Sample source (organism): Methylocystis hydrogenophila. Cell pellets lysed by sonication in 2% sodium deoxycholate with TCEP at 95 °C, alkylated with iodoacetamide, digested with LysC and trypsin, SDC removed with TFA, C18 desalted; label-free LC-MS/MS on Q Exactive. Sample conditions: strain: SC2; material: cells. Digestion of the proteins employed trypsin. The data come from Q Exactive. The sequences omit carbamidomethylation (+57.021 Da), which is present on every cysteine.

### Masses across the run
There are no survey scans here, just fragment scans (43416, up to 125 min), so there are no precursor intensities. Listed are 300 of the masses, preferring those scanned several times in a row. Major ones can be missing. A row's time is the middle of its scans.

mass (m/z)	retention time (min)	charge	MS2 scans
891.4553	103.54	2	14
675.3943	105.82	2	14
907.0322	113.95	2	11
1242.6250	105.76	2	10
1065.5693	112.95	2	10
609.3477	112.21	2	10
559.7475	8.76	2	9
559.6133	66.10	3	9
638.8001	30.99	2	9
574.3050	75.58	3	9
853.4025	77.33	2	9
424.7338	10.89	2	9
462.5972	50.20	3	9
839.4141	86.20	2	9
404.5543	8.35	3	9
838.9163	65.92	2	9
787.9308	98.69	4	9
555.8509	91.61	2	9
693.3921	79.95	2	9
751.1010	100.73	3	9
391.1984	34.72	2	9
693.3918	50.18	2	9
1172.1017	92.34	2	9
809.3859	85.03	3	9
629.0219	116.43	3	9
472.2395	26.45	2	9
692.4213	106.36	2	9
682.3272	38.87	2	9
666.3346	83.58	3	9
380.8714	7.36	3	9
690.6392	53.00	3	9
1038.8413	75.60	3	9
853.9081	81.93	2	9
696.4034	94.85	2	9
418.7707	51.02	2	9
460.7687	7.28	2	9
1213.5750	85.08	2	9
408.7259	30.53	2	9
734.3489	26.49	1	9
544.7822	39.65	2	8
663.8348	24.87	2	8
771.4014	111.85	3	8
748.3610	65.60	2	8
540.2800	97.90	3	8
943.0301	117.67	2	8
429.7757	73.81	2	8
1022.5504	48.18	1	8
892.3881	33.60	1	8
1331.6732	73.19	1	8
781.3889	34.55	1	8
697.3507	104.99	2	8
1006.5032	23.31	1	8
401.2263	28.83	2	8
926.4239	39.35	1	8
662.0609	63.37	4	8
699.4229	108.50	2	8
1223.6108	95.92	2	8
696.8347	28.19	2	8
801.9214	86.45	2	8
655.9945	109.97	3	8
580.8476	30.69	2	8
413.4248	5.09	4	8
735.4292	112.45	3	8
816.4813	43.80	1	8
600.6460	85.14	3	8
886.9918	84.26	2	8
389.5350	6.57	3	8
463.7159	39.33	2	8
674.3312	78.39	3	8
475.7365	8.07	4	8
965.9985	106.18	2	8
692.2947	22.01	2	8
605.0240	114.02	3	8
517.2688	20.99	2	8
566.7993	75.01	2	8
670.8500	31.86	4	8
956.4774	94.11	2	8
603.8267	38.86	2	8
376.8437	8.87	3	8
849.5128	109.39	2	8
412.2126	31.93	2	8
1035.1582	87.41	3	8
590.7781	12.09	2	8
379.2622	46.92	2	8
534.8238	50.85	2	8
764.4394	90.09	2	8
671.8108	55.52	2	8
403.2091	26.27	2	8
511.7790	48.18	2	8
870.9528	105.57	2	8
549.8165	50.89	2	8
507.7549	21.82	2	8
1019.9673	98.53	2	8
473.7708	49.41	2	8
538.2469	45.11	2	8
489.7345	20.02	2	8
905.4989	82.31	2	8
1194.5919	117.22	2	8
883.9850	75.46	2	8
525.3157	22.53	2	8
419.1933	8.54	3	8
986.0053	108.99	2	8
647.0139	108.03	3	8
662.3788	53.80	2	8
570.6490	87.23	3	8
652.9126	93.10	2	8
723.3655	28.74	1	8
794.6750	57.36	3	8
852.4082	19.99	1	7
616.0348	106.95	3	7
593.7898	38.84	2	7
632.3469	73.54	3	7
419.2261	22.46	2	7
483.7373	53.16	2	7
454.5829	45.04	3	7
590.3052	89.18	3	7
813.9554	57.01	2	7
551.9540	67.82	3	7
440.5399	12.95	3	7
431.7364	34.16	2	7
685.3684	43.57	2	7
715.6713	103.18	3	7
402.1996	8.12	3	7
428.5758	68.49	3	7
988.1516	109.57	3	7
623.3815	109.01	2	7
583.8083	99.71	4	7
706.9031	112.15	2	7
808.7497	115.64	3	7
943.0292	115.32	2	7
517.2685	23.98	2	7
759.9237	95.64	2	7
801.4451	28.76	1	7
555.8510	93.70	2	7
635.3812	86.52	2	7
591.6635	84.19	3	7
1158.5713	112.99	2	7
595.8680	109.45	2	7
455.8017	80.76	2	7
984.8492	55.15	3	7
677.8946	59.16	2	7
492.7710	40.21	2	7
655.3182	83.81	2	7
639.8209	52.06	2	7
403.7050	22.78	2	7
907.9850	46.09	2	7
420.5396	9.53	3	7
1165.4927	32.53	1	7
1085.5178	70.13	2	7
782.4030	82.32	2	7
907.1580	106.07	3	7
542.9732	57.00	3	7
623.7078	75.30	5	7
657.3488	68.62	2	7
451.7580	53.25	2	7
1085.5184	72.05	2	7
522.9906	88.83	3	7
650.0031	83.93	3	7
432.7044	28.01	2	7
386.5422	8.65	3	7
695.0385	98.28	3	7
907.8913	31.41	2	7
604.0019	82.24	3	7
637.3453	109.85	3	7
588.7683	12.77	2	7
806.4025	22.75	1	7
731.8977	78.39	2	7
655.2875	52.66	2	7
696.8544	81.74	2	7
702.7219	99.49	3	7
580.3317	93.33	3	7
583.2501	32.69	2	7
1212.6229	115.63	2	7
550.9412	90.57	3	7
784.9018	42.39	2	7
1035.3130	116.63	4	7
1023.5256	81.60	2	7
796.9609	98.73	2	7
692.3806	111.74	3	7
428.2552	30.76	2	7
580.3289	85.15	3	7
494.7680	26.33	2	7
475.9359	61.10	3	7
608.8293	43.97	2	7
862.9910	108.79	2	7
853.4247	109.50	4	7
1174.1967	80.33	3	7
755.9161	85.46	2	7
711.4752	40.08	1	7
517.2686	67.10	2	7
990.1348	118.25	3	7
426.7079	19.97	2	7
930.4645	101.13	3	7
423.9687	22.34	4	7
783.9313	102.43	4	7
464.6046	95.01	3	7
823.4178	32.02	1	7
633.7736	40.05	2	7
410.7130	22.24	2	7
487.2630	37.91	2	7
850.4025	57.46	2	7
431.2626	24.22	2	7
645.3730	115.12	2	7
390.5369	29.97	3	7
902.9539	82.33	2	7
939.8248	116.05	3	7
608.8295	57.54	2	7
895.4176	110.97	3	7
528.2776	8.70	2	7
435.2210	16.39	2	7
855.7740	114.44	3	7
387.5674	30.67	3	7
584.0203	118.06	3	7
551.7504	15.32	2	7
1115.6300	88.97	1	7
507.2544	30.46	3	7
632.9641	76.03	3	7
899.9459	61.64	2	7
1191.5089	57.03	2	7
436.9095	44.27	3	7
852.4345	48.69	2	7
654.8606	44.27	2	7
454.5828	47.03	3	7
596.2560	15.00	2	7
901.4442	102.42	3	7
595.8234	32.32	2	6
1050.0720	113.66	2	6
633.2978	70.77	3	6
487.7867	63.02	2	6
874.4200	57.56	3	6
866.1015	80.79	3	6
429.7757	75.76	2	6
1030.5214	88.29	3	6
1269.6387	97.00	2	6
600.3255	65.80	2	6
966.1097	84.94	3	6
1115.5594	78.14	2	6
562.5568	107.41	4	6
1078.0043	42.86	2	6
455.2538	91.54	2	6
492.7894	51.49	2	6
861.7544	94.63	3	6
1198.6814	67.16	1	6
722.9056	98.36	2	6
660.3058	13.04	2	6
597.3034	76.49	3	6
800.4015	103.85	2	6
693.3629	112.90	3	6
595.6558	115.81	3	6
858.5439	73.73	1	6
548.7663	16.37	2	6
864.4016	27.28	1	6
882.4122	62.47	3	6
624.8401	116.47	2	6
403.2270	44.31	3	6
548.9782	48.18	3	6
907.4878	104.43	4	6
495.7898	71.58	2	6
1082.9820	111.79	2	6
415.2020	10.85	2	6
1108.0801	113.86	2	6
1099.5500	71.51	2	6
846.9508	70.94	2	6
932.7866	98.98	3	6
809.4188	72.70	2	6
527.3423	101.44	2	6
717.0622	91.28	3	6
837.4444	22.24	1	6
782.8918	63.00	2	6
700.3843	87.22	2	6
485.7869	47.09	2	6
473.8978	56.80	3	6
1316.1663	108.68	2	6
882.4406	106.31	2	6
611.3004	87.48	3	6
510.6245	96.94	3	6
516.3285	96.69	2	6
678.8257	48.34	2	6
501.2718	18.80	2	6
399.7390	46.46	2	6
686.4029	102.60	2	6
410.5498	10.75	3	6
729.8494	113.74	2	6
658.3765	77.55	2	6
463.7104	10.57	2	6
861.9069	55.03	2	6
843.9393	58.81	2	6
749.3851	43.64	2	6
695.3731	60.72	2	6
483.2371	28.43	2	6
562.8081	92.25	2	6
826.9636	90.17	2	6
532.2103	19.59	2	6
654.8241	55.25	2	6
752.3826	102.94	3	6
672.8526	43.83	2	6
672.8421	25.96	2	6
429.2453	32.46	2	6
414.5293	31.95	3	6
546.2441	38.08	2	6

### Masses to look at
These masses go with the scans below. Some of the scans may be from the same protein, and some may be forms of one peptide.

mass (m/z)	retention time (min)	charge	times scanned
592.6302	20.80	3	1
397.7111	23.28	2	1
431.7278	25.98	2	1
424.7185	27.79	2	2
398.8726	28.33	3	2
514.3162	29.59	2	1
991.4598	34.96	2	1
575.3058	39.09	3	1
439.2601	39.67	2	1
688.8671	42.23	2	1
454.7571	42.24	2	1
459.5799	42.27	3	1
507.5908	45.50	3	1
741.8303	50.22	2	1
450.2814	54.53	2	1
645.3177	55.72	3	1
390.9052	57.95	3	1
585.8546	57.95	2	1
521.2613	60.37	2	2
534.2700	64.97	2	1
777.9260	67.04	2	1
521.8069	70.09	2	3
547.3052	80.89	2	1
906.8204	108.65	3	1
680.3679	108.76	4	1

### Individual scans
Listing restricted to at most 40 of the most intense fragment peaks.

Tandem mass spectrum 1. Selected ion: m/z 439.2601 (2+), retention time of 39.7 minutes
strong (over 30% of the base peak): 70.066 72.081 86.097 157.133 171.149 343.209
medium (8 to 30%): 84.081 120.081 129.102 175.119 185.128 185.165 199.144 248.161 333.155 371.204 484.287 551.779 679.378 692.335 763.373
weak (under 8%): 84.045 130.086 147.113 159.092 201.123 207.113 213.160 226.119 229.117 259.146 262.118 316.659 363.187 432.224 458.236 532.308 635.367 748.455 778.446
Potential peptides:
  VVFNAVTK (confidence 99%)
Assignments:
- 72.081: V immonium
- 84.081: K-NH3 immonium
- 120.081: F immonium
- 129.102: y1-H2O
- 130.086: y1-NH3
- 147.113: y1
- 171.149: a2
- 199.144: b2
- 201.123: y4-NH3(2+)
- 248.161: y2
- 333.155: FNA internal
- 432.224: VFNA internal
- 532.308: y5
- 679.378: y6
- 778.446: y7
Another precursor seems to contribute: LASFDPAR, 2+, precursor 438.73. Ions: y1 175.119, b2 185.128, y3 343.209, y4 458.236, y6 692.335, y7 763.373

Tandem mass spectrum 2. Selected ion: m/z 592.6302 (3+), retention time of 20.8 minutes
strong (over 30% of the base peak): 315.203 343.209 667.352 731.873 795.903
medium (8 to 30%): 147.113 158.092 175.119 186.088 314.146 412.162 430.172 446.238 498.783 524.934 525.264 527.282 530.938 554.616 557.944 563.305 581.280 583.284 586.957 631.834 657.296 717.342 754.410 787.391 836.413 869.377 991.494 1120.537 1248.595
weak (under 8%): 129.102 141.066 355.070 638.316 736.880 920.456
Potential peptides:
  NAQEAHEAIRPTDPAR (confidence 99%)
Assignments:
- 158.092: a2
- 175.119: y1
- 186.088: b2
- 314.146: b3
- 343.209: y3
- 498.783: y9(2+)
- 530.938: y14(3+)
- 554.616: y15(3+)
- 563.305: y10(2+)
- 586.957: parent-NH3(3+)
- 631.834: y11(2+)
- 667.352: y12(2+)
- 717.342: b13(2+)
- 731.873: y13(2+)
- 787.391: y14-NH3(2+)
- 795.903: y14(2+)

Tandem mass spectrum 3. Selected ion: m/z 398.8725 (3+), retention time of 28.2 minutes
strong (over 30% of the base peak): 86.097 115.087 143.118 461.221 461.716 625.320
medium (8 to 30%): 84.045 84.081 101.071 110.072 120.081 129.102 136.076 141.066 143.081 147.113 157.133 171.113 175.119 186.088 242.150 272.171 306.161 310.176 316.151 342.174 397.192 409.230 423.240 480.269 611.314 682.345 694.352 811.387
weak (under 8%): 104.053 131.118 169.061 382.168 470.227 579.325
Potential peptides:
  AAIQEAMAHPR (confidence 99%)
Assignments:
- 84.045: E-H2O immonium
- 86.097: L/I immonium
- 101.071: Q immonium
- 104.053: M immonium
- 110.072: H immonium
- 115.087: a2
- 143.081: b2
- 175.119: y1
- 242.150: IQ internal
- 272.171: y2
- 306.161: y5(2+)
- 397.192: y7-H2O(2+)
- 409.230: y3
- 461.221: y8-H2O(2+)
- 461.716: y8-NH3(2+)
- 470.227: y8(2+)
- 480.269: y4
- 611.314: y5
- 682.345: y6
- 811.387: y7

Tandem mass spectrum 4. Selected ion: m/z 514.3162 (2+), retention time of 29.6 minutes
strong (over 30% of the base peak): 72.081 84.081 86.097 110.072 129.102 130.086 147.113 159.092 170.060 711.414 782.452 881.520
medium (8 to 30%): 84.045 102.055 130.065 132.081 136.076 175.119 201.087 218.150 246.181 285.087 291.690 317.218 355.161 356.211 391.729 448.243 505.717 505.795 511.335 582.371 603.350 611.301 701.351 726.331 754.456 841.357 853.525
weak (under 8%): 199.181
Potential peptides:
  RVAAIAEAVK (confidence 99%)
Assignments:
- 72.081: V immonium
- 84.045: E-H2O immonium
- 84.081: K-NH3 immonium
- 86.097: L/I immonium
- 102.055: E immonium
- 129.102: y1-H2O
- 130.086: y1-NH3
- 147.113: y1
- 201.087: AE internal
- 246.181: y2
- 291.690: b6(2+)
- 317.218: y3
- 356.211: b7(2+)
- 391.729: b8(2+)
- 511.335: b5
- 582.371: b6
- 711.414: b7
- 754.456: a8
- 782.452: b8
- 853.525: a9
- 881.520: b9

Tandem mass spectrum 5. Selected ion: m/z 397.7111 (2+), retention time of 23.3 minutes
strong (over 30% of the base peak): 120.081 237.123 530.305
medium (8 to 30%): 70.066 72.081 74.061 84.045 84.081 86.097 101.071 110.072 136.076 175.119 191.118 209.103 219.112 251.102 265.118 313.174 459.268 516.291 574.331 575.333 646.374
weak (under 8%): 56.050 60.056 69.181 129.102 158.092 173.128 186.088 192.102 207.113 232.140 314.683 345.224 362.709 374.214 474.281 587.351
Potential peptides:
  TYANIGR (confidence 99%)
Assignments:
- 74.061: a1
- 86.097: L/I immonium
- 136.076: Y immonium
- 158.092: y1-NH3
- 175.119: y1
- 186.088: AN internal
- 232.140: y2
- 237.123: a2
- 265.118: b2
- 345.224: y3
- 459.268: y4
- 530.305: y5

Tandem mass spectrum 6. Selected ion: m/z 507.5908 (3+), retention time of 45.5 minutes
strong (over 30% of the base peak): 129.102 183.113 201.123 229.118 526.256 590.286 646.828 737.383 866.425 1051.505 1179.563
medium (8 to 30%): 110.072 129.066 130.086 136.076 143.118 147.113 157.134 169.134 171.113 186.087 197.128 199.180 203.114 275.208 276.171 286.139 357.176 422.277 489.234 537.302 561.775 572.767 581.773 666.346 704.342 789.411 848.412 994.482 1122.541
Potential peptides:
  LDIGAGQEAEDFKK (confidence 99%)
Assignments:
- 129.066: GA internal
- 129.102: y1-H2O
- 130.086: y1-NH3
- 143.118: IG-CO internal
- 147.113: y1
- 171.113: IG internal
- 186.087: GQ internal
- 201.123: a2
- 229.118: b2
- 275.208: y2
- 276.171: FK internal
- 286.139: DIG internal
- 357.176: DIGA internal
- 422.277: y3
- 489.234: y8-NH3(2+)
- 526.256: y9(2+)
- 537.302: y4
- 561.775: y10(2+)
- 581.773: y11-NH3(2+)
- 590.286: y11(2+)
- 646.828: y12(2+)
- 666.346: y5
- 704.342: y13(2+)
- 737.383: y6
- 848.412: y7-H2O
- 866.425: y7
- 994.482: y8
- 1051.505: y9
- 1122.541: y10
- 1179.563: y11

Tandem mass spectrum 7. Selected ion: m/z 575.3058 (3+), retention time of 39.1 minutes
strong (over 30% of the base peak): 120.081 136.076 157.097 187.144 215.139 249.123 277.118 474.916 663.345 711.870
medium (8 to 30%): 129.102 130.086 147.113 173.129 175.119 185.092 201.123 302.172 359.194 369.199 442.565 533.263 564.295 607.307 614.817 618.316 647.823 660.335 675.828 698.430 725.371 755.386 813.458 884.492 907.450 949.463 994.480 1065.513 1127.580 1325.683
Potential peptides:
  TLSPPTGDAADAARPGVK (confidence 99%)
Assignments:
- 129.102: y1-H2O
- 130.086: y1-NH3
- 147.113: y1
- 157.097: GV internal
- 173.129: LS-CO internal
- 185.092: SP internal
- 187.144: a2
- 201.123: LS internal
- 215.139: b2
- 302.172: b3
- 474.916: y15(3+)
- 564.295: y12(2+)
- 614.817: y13(2+)
- 663.345: y14(2+)
- 698.430: y7
- 711.870: y15(2+)
- 755.386: y16(2+)
- 813.458: y8
- 884.492: y9
- 1127.580: y12
- 1325.683: y14
Another precursor seems to contribute: FEVDGIASSNVTHGHR, 3+, precursor 575.95. Ions: y1 175.119, b2 277.118, y3 369.199, y5 607.307, y8 907.450, y9 994.480, y10 1065.513

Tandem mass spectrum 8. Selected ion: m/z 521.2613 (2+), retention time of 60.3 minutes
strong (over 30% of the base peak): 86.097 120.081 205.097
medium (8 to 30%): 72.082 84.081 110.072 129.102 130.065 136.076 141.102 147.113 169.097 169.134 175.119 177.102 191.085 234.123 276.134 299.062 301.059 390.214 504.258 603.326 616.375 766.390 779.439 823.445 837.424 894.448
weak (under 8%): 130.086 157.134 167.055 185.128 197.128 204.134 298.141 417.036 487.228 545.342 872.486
Potential peptides:
  FGAYVNWGK (confidence 99%)
Assignments:
- 72.082: V immonium
- 84.081: K-NH3 immonium
- 120.081: F immonium
- 129.102: y1-H2O
- 130.086: y1-NH3
- 136.076: Y immonium
- 147.113: y1
- 177.102: a2
- 204.134: y2
- 205.097: b2
- 276.134: b3
- 390.214: y3
- 487.228: y4-NH3
- 504.258: y4
- 603.326: y5
- 766.390: y6
- 837.424: y7
- 894.448: y8

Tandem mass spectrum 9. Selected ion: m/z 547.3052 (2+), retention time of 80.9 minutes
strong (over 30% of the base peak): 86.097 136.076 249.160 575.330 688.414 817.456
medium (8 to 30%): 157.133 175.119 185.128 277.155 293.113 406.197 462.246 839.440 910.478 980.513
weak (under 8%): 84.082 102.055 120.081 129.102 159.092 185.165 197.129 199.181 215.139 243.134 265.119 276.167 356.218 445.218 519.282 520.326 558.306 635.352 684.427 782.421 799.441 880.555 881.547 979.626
Potential peptides:
  LYELIWTR (confidence 99%)
Assignments:
- 86.097: L/I immonium
- 102.055: E immonium
- 136.076: Y immonium
- 159.092: W immonium
- 175.119: y1
- 215.139: EL-CO internal
- 243.134: EL internal
- 249.160: a2
- 265.119: YE-CO internal
- 276.167: y2
- 277.155: b2
- 293.113: YE internal
- 356.218: ELI internal
- 406.197: b3
- 445.218: y3-NH3
- 462.246: y3
- 519.282: b4
- 558.306: y4-NH3
- 575.330: y4
- 688.414: y5
- 799.441: y6-H2O
- 817.456: y6
- 980.513: y7
Another precursor seems to contribute: IAAGFDVFVR, 2+, precursor 547.80. Ions: b2 185.128, y4 520.326, y5 635.352, y6 782.421, y7 839.440, y8 910.478

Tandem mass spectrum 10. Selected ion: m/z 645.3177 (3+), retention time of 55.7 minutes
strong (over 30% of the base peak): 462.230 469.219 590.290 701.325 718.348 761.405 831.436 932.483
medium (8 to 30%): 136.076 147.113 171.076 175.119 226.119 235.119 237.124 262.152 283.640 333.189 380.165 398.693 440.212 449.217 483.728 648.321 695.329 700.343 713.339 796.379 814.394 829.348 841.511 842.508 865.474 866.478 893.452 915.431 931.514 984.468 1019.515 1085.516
Potential peptides:
  HPYAPFTTSTLQQEASR (confidence 99%)
Assignments:
- 136.076: Y immonium
- 175.119: y1
- 235.119: b2
- 262.152: y2
- 283.640: b5(2+)
- 333.189: y3
- 398.693: b7-H2O(2+)
- 449.217: b8-H2O(2+)
- 462.230: y4
- 469.219: b4
- 590.290: y5
- 695.329: b6-H2O
- 700.343: y6-H2O
- 701.325: y6-NH3
- 713.339: b6
- 718.348: y6
- 796.379: b7-H2O
- 814.394: b7
- 831.436: y7
- 915.431: b8
- 932.483: y8
- 984.468: b9-H2O
- 1019.515: y9
- 1085.516: b10-H2O

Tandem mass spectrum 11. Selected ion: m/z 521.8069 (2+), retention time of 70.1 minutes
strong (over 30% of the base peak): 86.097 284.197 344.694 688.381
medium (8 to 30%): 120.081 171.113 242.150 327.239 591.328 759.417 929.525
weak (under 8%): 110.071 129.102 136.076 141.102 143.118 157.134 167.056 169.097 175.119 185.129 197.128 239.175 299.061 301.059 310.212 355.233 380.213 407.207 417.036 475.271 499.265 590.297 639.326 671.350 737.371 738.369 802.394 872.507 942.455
Potential peptides:
  LGLAPAITMR (confidence 99%)
Assignments:
- 86.097: L/I immonium
- 141.102: AP-CO internal
- 143.118: a2
- 157.134: LA-CO internal
- 169.097: AP internal
- 171.113: b2
- 175.119: y1
- 185.129: LA internal
- 242.150: GLA internal
- 284.197: b3
- 327.239: a4
- 344.694: y6(2+)
- 355.233: b4
- 380.213: y7(2+)
- 407.207: y3
- 591.328: y5
- 671.350: y6-NH3
- 688.381: y6
- 759.417: y7
- 872.507: y8
- 929.525: y9

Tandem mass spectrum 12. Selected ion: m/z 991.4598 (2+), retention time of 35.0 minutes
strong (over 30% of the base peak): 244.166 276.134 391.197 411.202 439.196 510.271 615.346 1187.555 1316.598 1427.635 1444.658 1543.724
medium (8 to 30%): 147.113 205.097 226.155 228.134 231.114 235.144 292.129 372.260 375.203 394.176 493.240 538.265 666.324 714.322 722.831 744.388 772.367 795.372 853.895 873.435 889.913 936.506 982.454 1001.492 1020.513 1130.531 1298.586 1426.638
Potential peptides:
  FGAYVQEGEQEEGGEKPK (confidence 99%)
Assignments:
- 147.113: y1
- 205.097: b2
- 226.155: y2-H2O
- 228.134: VQ internal
- 244.166: y2
- 276.134: b3
- 292.129: GAY internal
- 372.260: y3
- 391.197: YVQ internal
- 411.202: a4
- 439.196: b4
- 510.271: a5
- 538.265: b5
- 615.346: y6
- 666.324: b6
- 714.322: y13-NH3(2+)
- 722.831: y13(2+)
- 744.388: y7
- 772.367: y14(2+)
- 795.372: b7
- 853.895: y15(2+)
- 873.435: y8
- 982.454: parent-H2O(2+)
- 1001.492: y9
- 1130.531: y10
- 1187.555: y11
- 1298.586: y12-H2O
- 1316.598: y12
- 1426.638: y13-H2O
- 1427.635: y13-NH3
- 1444.658: y13
- 1543.724: y14

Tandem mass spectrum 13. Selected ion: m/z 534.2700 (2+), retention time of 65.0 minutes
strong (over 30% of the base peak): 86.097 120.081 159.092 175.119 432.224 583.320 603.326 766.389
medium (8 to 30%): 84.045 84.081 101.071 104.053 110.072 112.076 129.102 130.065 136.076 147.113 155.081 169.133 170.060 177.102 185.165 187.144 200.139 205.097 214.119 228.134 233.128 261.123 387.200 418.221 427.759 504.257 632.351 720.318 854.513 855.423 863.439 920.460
Potential peptides:
  FGPYVNWGK (confidence 99%)
Assignments:
- 84.081: K-NH3 immonium
- 120.081: F immonium
- 129.102: y1-H2O
- 136.076: Y immonium
- 147.113: y1
- 159.092: W immonium
- 177.102: a2
- 205.097: b2
- 432.224: y7(2+)
- 504.257: y4
- 603.326: y5
- 766.389: y6
- 863.439: y7
- 920.460: y8

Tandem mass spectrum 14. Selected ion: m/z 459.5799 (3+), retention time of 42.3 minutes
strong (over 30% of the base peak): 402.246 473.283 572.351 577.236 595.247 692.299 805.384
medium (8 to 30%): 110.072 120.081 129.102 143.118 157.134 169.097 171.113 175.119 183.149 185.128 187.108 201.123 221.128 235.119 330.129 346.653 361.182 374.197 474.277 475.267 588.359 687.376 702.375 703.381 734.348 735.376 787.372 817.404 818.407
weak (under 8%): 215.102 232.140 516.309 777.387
Potential peptides:
  HPTSGDPIVAGIGR (confidence 99%)
Assignments:
- 110.072: H immonium
- 143.118: VA-CO internal
- 171.113: VA internal
- 175.119: y1
- 232.140: y2
- 235.119: b2
- 346.653: b7(2+)
- 402.246: y4
- 473.283: y5
- 572.351: y6
- 577.236: b6-H2O
- 595.247: b6
- 692.299: b7
- 777.387: a8
- 787.372: b8-H2O
- 805.384: b8

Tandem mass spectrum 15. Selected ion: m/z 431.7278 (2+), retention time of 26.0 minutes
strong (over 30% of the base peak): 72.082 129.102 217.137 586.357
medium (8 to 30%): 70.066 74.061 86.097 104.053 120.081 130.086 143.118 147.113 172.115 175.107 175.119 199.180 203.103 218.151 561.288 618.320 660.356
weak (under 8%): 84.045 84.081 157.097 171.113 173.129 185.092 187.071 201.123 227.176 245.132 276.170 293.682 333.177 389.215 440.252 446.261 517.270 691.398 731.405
Potential peptides:
  TTVDIDAK (confidence 99%)
Assignments:
- 72.082: V immonium
- 74.061: a1
- 84.081: K-NH3 immonium
- 86.097: L/I immonium
- 129.102: y1-H2O
- 130.086: y1-NH3
- 147.113: y1
- 175.107: a2
- 185.092: b2-H2O
- 201.123: y2-NH3
- 203.103: b2
- 218.151: y2
- 333.177: y3
- 446.261: y4
- 561.288: y5
- 660.356: y6

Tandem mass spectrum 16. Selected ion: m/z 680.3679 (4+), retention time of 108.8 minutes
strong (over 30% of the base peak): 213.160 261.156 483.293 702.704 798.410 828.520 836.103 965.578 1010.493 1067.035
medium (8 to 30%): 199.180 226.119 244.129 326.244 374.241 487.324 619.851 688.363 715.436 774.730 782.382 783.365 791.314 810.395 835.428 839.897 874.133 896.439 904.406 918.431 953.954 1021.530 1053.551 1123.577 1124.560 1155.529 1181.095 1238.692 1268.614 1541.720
Potential peptides:
  VILATDPDREGEAISWHLLDILNK (confidence 90%)
Assignments:
- 213.160: b2
- 244.129: y2-NH3
- 261.156: y2
- 326.244: b3
- 374.241: y3
- 483.293: y8(2+)
- 487.324: y4
- 619.851: y10(2+)
- 702.704: y18(3+)
- 715.436: y6
- 774.730: y20(3+)
- 798.410: y21(3+)
- 828.520: y7
- 836.103: y22(3+)
- 965.578: y8
- 1053.551: y18(2+)
- 1238.692: y10

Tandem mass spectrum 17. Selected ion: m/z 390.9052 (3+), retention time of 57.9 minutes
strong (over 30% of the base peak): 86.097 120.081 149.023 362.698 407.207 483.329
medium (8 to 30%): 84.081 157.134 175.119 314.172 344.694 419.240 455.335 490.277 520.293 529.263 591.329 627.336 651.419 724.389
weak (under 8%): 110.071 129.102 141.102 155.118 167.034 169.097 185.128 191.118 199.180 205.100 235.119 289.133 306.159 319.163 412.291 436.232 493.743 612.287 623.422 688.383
Against scan 11, this peptide measures about 128.09 Da heavier. The peaks in common include scan 11's y1, y3, y5, y6 and y6(2+). Shifted by that mass: that scan's b3 to 412.291 (b4 here), b4 to 483.329 (b5 here).
Potential peptides:
  KLGLAPAITMR (confidence 99%)
Assignments:
- 84.081: K-NH3 immonium
- 86.097: L/I immonium
- 141.102: b3-H2O(2+)
- 169.097: AP internal
- 175.119: y1
- 289.133: y2-NH3
- 306.159: y2
- 344.694: y6(2+)
- 407.207: y3
- 412.291: b4
- 455.335: a5
- 483.329: b5
- 520.293: y4
- 591.329: y5
- 623.422: a7
- 651.419: b7
- 688.383: y6
Another precursor seems to contribute: LADFPHAPFR, 3+, precursor 390.87. Ions: b2 185.128, y3 419.240, y4 490.277, y5 627.336, y6 724.389

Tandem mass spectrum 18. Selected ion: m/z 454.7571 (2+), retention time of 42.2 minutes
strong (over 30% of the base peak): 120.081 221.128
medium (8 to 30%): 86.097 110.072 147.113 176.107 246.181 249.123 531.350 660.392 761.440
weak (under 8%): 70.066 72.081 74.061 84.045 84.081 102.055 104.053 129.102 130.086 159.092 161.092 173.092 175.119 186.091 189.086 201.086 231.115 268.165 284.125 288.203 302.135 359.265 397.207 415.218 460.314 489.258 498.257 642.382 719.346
Potential peptides:
  FTEATLVK (confidence 99%)
Assignments:
- 72.081: V immonium
- 74.061: T immonium
- 84.045: E-H2O immonium
- 84.081: K-NH3 immonium
- 86.097: L/I immonium
- 102.055: E immonium
- 120.081: F immonium
- 129.102: y1-H2O
- 130.086: y1-NH3
- 147.113: y1
- 173.092: AT internal
- 201.086: EA internal
- 221.128: a2
- 231.115: b2-H2O
- 246.181: y2
- 249.123: b2
- 284.125: TEA-H2O internal
- 302.135: TEA internal
- 359.265: y3
- 415.218: EATL internal
- 460.314: y4
- 531.350: y5
- 642.382: y6-H2O
- 660.392: y6
- 761.440: y7

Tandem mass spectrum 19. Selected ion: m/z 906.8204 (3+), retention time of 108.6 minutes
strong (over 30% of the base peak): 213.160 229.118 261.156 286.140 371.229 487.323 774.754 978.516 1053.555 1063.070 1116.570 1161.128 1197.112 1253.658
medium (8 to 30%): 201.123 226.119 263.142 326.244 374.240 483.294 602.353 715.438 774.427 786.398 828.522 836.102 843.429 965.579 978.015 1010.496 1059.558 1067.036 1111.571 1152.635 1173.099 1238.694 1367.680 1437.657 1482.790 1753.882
The same neutral mass as scan 16, in a different charge state and at about the same time. Shared peaks include scan 16's y4, y6, y7, y8, y8(2+), y10, y18(2+) and y22(3+).
Potential peptides:
  VILATDPDREGEAISWHLLDILNK (confidence 99%)
Assignments:
- 201.123: IS internal
- 213.160: b2
- 229.118: LD internal
- 261.156: y2
- 326.244: b3
- 374.240: y3
- 483.294: y8(2+)
- 487.323: y4
- 602.353: y5
- 715.438: y6
- 828.522: y7
- 836.102: y22(3+)
- 965.579: y8
- 1053.555: y18(2+)
- 1116.570: b20(2+)
- 1197.112: y21(2+)
- 1238.694: y10
- 1253.658: y22(2+)
- 1367.680: b13
- 1753.882: b16

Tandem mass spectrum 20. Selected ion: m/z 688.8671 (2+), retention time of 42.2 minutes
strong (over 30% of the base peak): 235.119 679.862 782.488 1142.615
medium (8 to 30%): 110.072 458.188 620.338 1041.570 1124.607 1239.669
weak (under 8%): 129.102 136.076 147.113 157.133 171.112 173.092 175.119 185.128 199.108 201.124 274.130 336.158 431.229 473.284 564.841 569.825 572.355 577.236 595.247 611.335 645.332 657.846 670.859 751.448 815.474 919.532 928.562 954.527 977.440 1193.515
The same neutral mass as scan 14, at another charge and at about the same time. Shared peaks include that scan's b2, b6, y1, y5 and y6.
Potential peptides:
  HPTSGDPIVAGIGR (confidence 99%)
Assignments:
- 110.072: H immonium
- 171.112: VA internal
- 175.119: y1
- 199.108: PT internal
- 235.119: b2
- 458.188: PTSGD internal
- 473.284: y5
- 572.355: y6
- 577.236: b6-H2O
- 595.247: b6
- 611.335: y13-H2O(2+)
- 620.338: y13(2+)
- 679.862: parent-H2O(2+)
- 782.488: y8
- 1041.570: y11
- 1124.607: y12-H2O
- 1142.615: y12
- 1239.669: y13

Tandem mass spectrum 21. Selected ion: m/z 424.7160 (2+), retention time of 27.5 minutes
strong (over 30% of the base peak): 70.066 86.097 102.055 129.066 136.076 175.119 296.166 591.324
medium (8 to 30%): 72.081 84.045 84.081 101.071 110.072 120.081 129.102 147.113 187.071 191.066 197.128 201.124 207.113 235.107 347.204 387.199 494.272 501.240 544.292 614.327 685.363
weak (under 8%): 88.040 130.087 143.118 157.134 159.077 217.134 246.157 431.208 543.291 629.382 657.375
Potential peptides:
  AGEPFTAR (confidence 99%)
Assignments:
- 70.066: P immonium
- 84.045: E-H2O immonium
- 101.071: a2
- 102.055: E immonium
- 120.081: F immonium
- 129.066: b2
- 175.119: y1
- 246.157: y2
- 296.166: y5(2+)
- 347.204: y3
- 494.272: y4
- 591.324: y5

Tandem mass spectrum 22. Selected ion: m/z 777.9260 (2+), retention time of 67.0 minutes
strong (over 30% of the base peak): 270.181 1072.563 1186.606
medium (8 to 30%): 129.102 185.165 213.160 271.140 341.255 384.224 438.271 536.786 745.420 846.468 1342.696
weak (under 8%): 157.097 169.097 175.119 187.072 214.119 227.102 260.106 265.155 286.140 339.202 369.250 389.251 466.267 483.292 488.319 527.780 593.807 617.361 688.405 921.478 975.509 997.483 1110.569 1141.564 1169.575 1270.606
Potential peptides:
  VLGVNPETGAEVTLR (confidence 99%)
Assignments:
- 129.102: GV-CO internal
- 157.097: GV internal
- 175.119: y1
- 185.165: a2
- 213.160: b2
- 214.119: VN internal
- 227.102: PE internal
- 270.181: b3
- 271.140: GVN internal
- 341.255: a4
- 369.250: b4
- 384.224: LGVN internal
- 389.251: y3
- 466.267: b5-NH3
- 483.292: b5
- 488.319: y4
- 527.780: y10-H2O(2+)
- 536.786: y10(2+)
- 593.807: y11(2+)
- 617.361: y5
- 688.405: y6
- 745.420: y7
- 846.468: y8
- 975.509: y9
- 1072.563: y10
- 1169.575: y11-NH3
- 1186.606: y11
- 1342.696: y13
Another precursor seems to contribute: ADVEGYNDVATVFR, 2+, precursor 778.37. Ions: b2 187.072, b3 286.140, y8 921.478, y10 1141.564, y11 1270.606

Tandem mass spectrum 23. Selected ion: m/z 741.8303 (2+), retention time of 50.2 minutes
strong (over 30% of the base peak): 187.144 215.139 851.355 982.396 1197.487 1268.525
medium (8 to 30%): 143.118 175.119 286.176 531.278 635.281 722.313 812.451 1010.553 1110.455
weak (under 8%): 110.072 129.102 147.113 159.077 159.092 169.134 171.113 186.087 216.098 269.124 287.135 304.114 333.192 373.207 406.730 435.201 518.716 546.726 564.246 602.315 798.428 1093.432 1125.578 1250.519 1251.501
Potential peptides:
  TIASQMESAEMER (confidence 99%)
Assignments:
- 159.077: AS internal
- 175.119: y1
- 187.144: a2
- 215.139: b2
- 216.098: SQ internal
- 286.176: b3
- 287.135: y2-NH3
- 373.207: b4
- 435.201: y3
- 546.726: y9-H2O(2+)
- 564.246: y4
- 635.281: y5
- 722.313: y6
- 851.355: y7
- 982.396: y8
- 1093.432: y9-NH3
- 1110.455: y9
- 1197.487: y10
- 1250.519: y11-H2O
- 1251.501: y11-NH3
- 1268.525: y11
Another precursor seems to contribute: GLSTDPTPIAPGETK, 2+, precursor 742.38. Ions: y1 147.113, b2 171.113, y5 531.278, y6 602.315, y8 812.451, y10 1010.553, y11 1125.578

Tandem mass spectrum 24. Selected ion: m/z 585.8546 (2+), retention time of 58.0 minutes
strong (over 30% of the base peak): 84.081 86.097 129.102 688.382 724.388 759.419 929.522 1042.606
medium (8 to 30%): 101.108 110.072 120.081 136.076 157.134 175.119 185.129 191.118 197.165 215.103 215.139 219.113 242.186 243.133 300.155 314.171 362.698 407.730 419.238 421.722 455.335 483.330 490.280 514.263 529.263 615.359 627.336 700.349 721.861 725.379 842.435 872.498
The same neutral mass as scan 17, at another charge and at about the same time. The peaks in common include scan 17's b5, y1 and y6.
Potential peptides:
  KLGLAPAITMR (confidence 99%)
Assignments:
- 84.081: K-NH3 immonium
- 86.097: L/I immonium
- 101.108: a1
- 157.134: LA-CO internal
- 175.119: y1
- 185.129: LA internal
- 215.139: IT internal
- 242.186: b2
- 455.335: a5
- 483.330: b5
- 688.382: y6
- 759.419: y7
- 872.498: y8
- 929.522: y9
- 1042.606: y10

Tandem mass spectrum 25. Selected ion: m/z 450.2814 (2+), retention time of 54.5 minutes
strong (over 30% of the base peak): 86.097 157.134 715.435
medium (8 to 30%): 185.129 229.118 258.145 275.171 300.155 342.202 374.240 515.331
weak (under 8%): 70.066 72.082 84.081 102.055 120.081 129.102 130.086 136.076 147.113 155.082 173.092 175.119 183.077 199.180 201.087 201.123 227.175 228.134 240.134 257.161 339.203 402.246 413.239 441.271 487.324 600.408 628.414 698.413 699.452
Potential peptides:
  AIDLIVQK (confidence 99%)
Assignments:
- 72.082: V immonium
- 84.081: K-NH3 immonium
- 86.097: L/I immonium
- 129.102: y1-H2O
- 130.086: y1-NH3
- 147.113: y1
- 157.134: a2
- 185.129: b2
- 199.180: LI-CO internal
- 201.123: ID-CO internal
- 227.175: LI internal
- 228.134: VQ internal
- 229.118: ID internal
- 257.161: y2-H2O
- 258.145: y2-NH3
- 275.171: y2
- 300.155: b3
- 342.202: IDL internal
- 374.240: y3
- 413.239: b4
- 441.271: DLIV internal
- 487.324: y4
- 600.408: y5
- 698.413: y6-NH3
- 715.435: y6

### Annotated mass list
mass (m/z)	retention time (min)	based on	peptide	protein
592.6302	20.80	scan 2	NAQEAHEAIRPTDPAR	topA
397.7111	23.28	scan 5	TYANIGR	topA
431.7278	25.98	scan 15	TTVDIDAK	topA
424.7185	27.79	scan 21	AGEPFTAR	topA
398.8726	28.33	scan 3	AAIQEAMAHPR	topA
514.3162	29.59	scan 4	RVAAIAEAVK	topA
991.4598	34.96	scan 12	FGAYVQEGEQEEGGEKPK	topA
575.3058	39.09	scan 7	TLSPPTGDAADAARPGVK	topA
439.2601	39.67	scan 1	VVFNAVTK	topA
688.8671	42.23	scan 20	HPTSGDPIVAGIGR	topA
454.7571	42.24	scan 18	FTEATLVK	topA
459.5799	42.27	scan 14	HPTSGDPIVAGIGR	topA
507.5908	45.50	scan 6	LDIGAGQEAEDFKK	topA
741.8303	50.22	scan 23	TIASQMESAEMER	topA
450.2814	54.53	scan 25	AIDLIVQK	topA
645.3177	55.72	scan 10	HPYAPFTTSTLQQEASR	topA
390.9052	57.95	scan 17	KLGLAPAITMR	topA
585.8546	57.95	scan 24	KLGLAPAITMR	topA
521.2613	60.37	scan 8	FGAYVNWGK	topA
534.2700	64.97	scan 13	FGPYVNWGK	topA
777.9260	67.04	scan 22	VLGVNPETGAEVTLR	topA
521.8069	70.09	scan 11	LGLAPAITMR	topA
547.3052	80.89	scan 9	LYELIWTR	topA
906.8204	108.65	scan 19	VILATDPDREGEAISWHLLDILNK	topA
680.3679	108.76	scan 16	VILATDPDREGEAISWHLLDILNK	topA

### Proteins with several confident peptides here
- Scans 1, 2, 3, 4, 5, 6, 7, 8, 9, 10, 11, 12, 13, 14, 15, 16, 17, 18, 19, 20, 21, 22, 23, 24 and 25: 22 peptides of DNA topoisomerase 1 (topA, A0A3G8M1L3, Methylocystis rosea). These scans cover residues 61-70, 75-98, 110-128, 203-210, 222-235, 255-282, 345-360, 376-404, 470-477, 636-668, 672-689, 720-733, 743-749, 761-768, 804-812 and 868-876 of its 973 residues.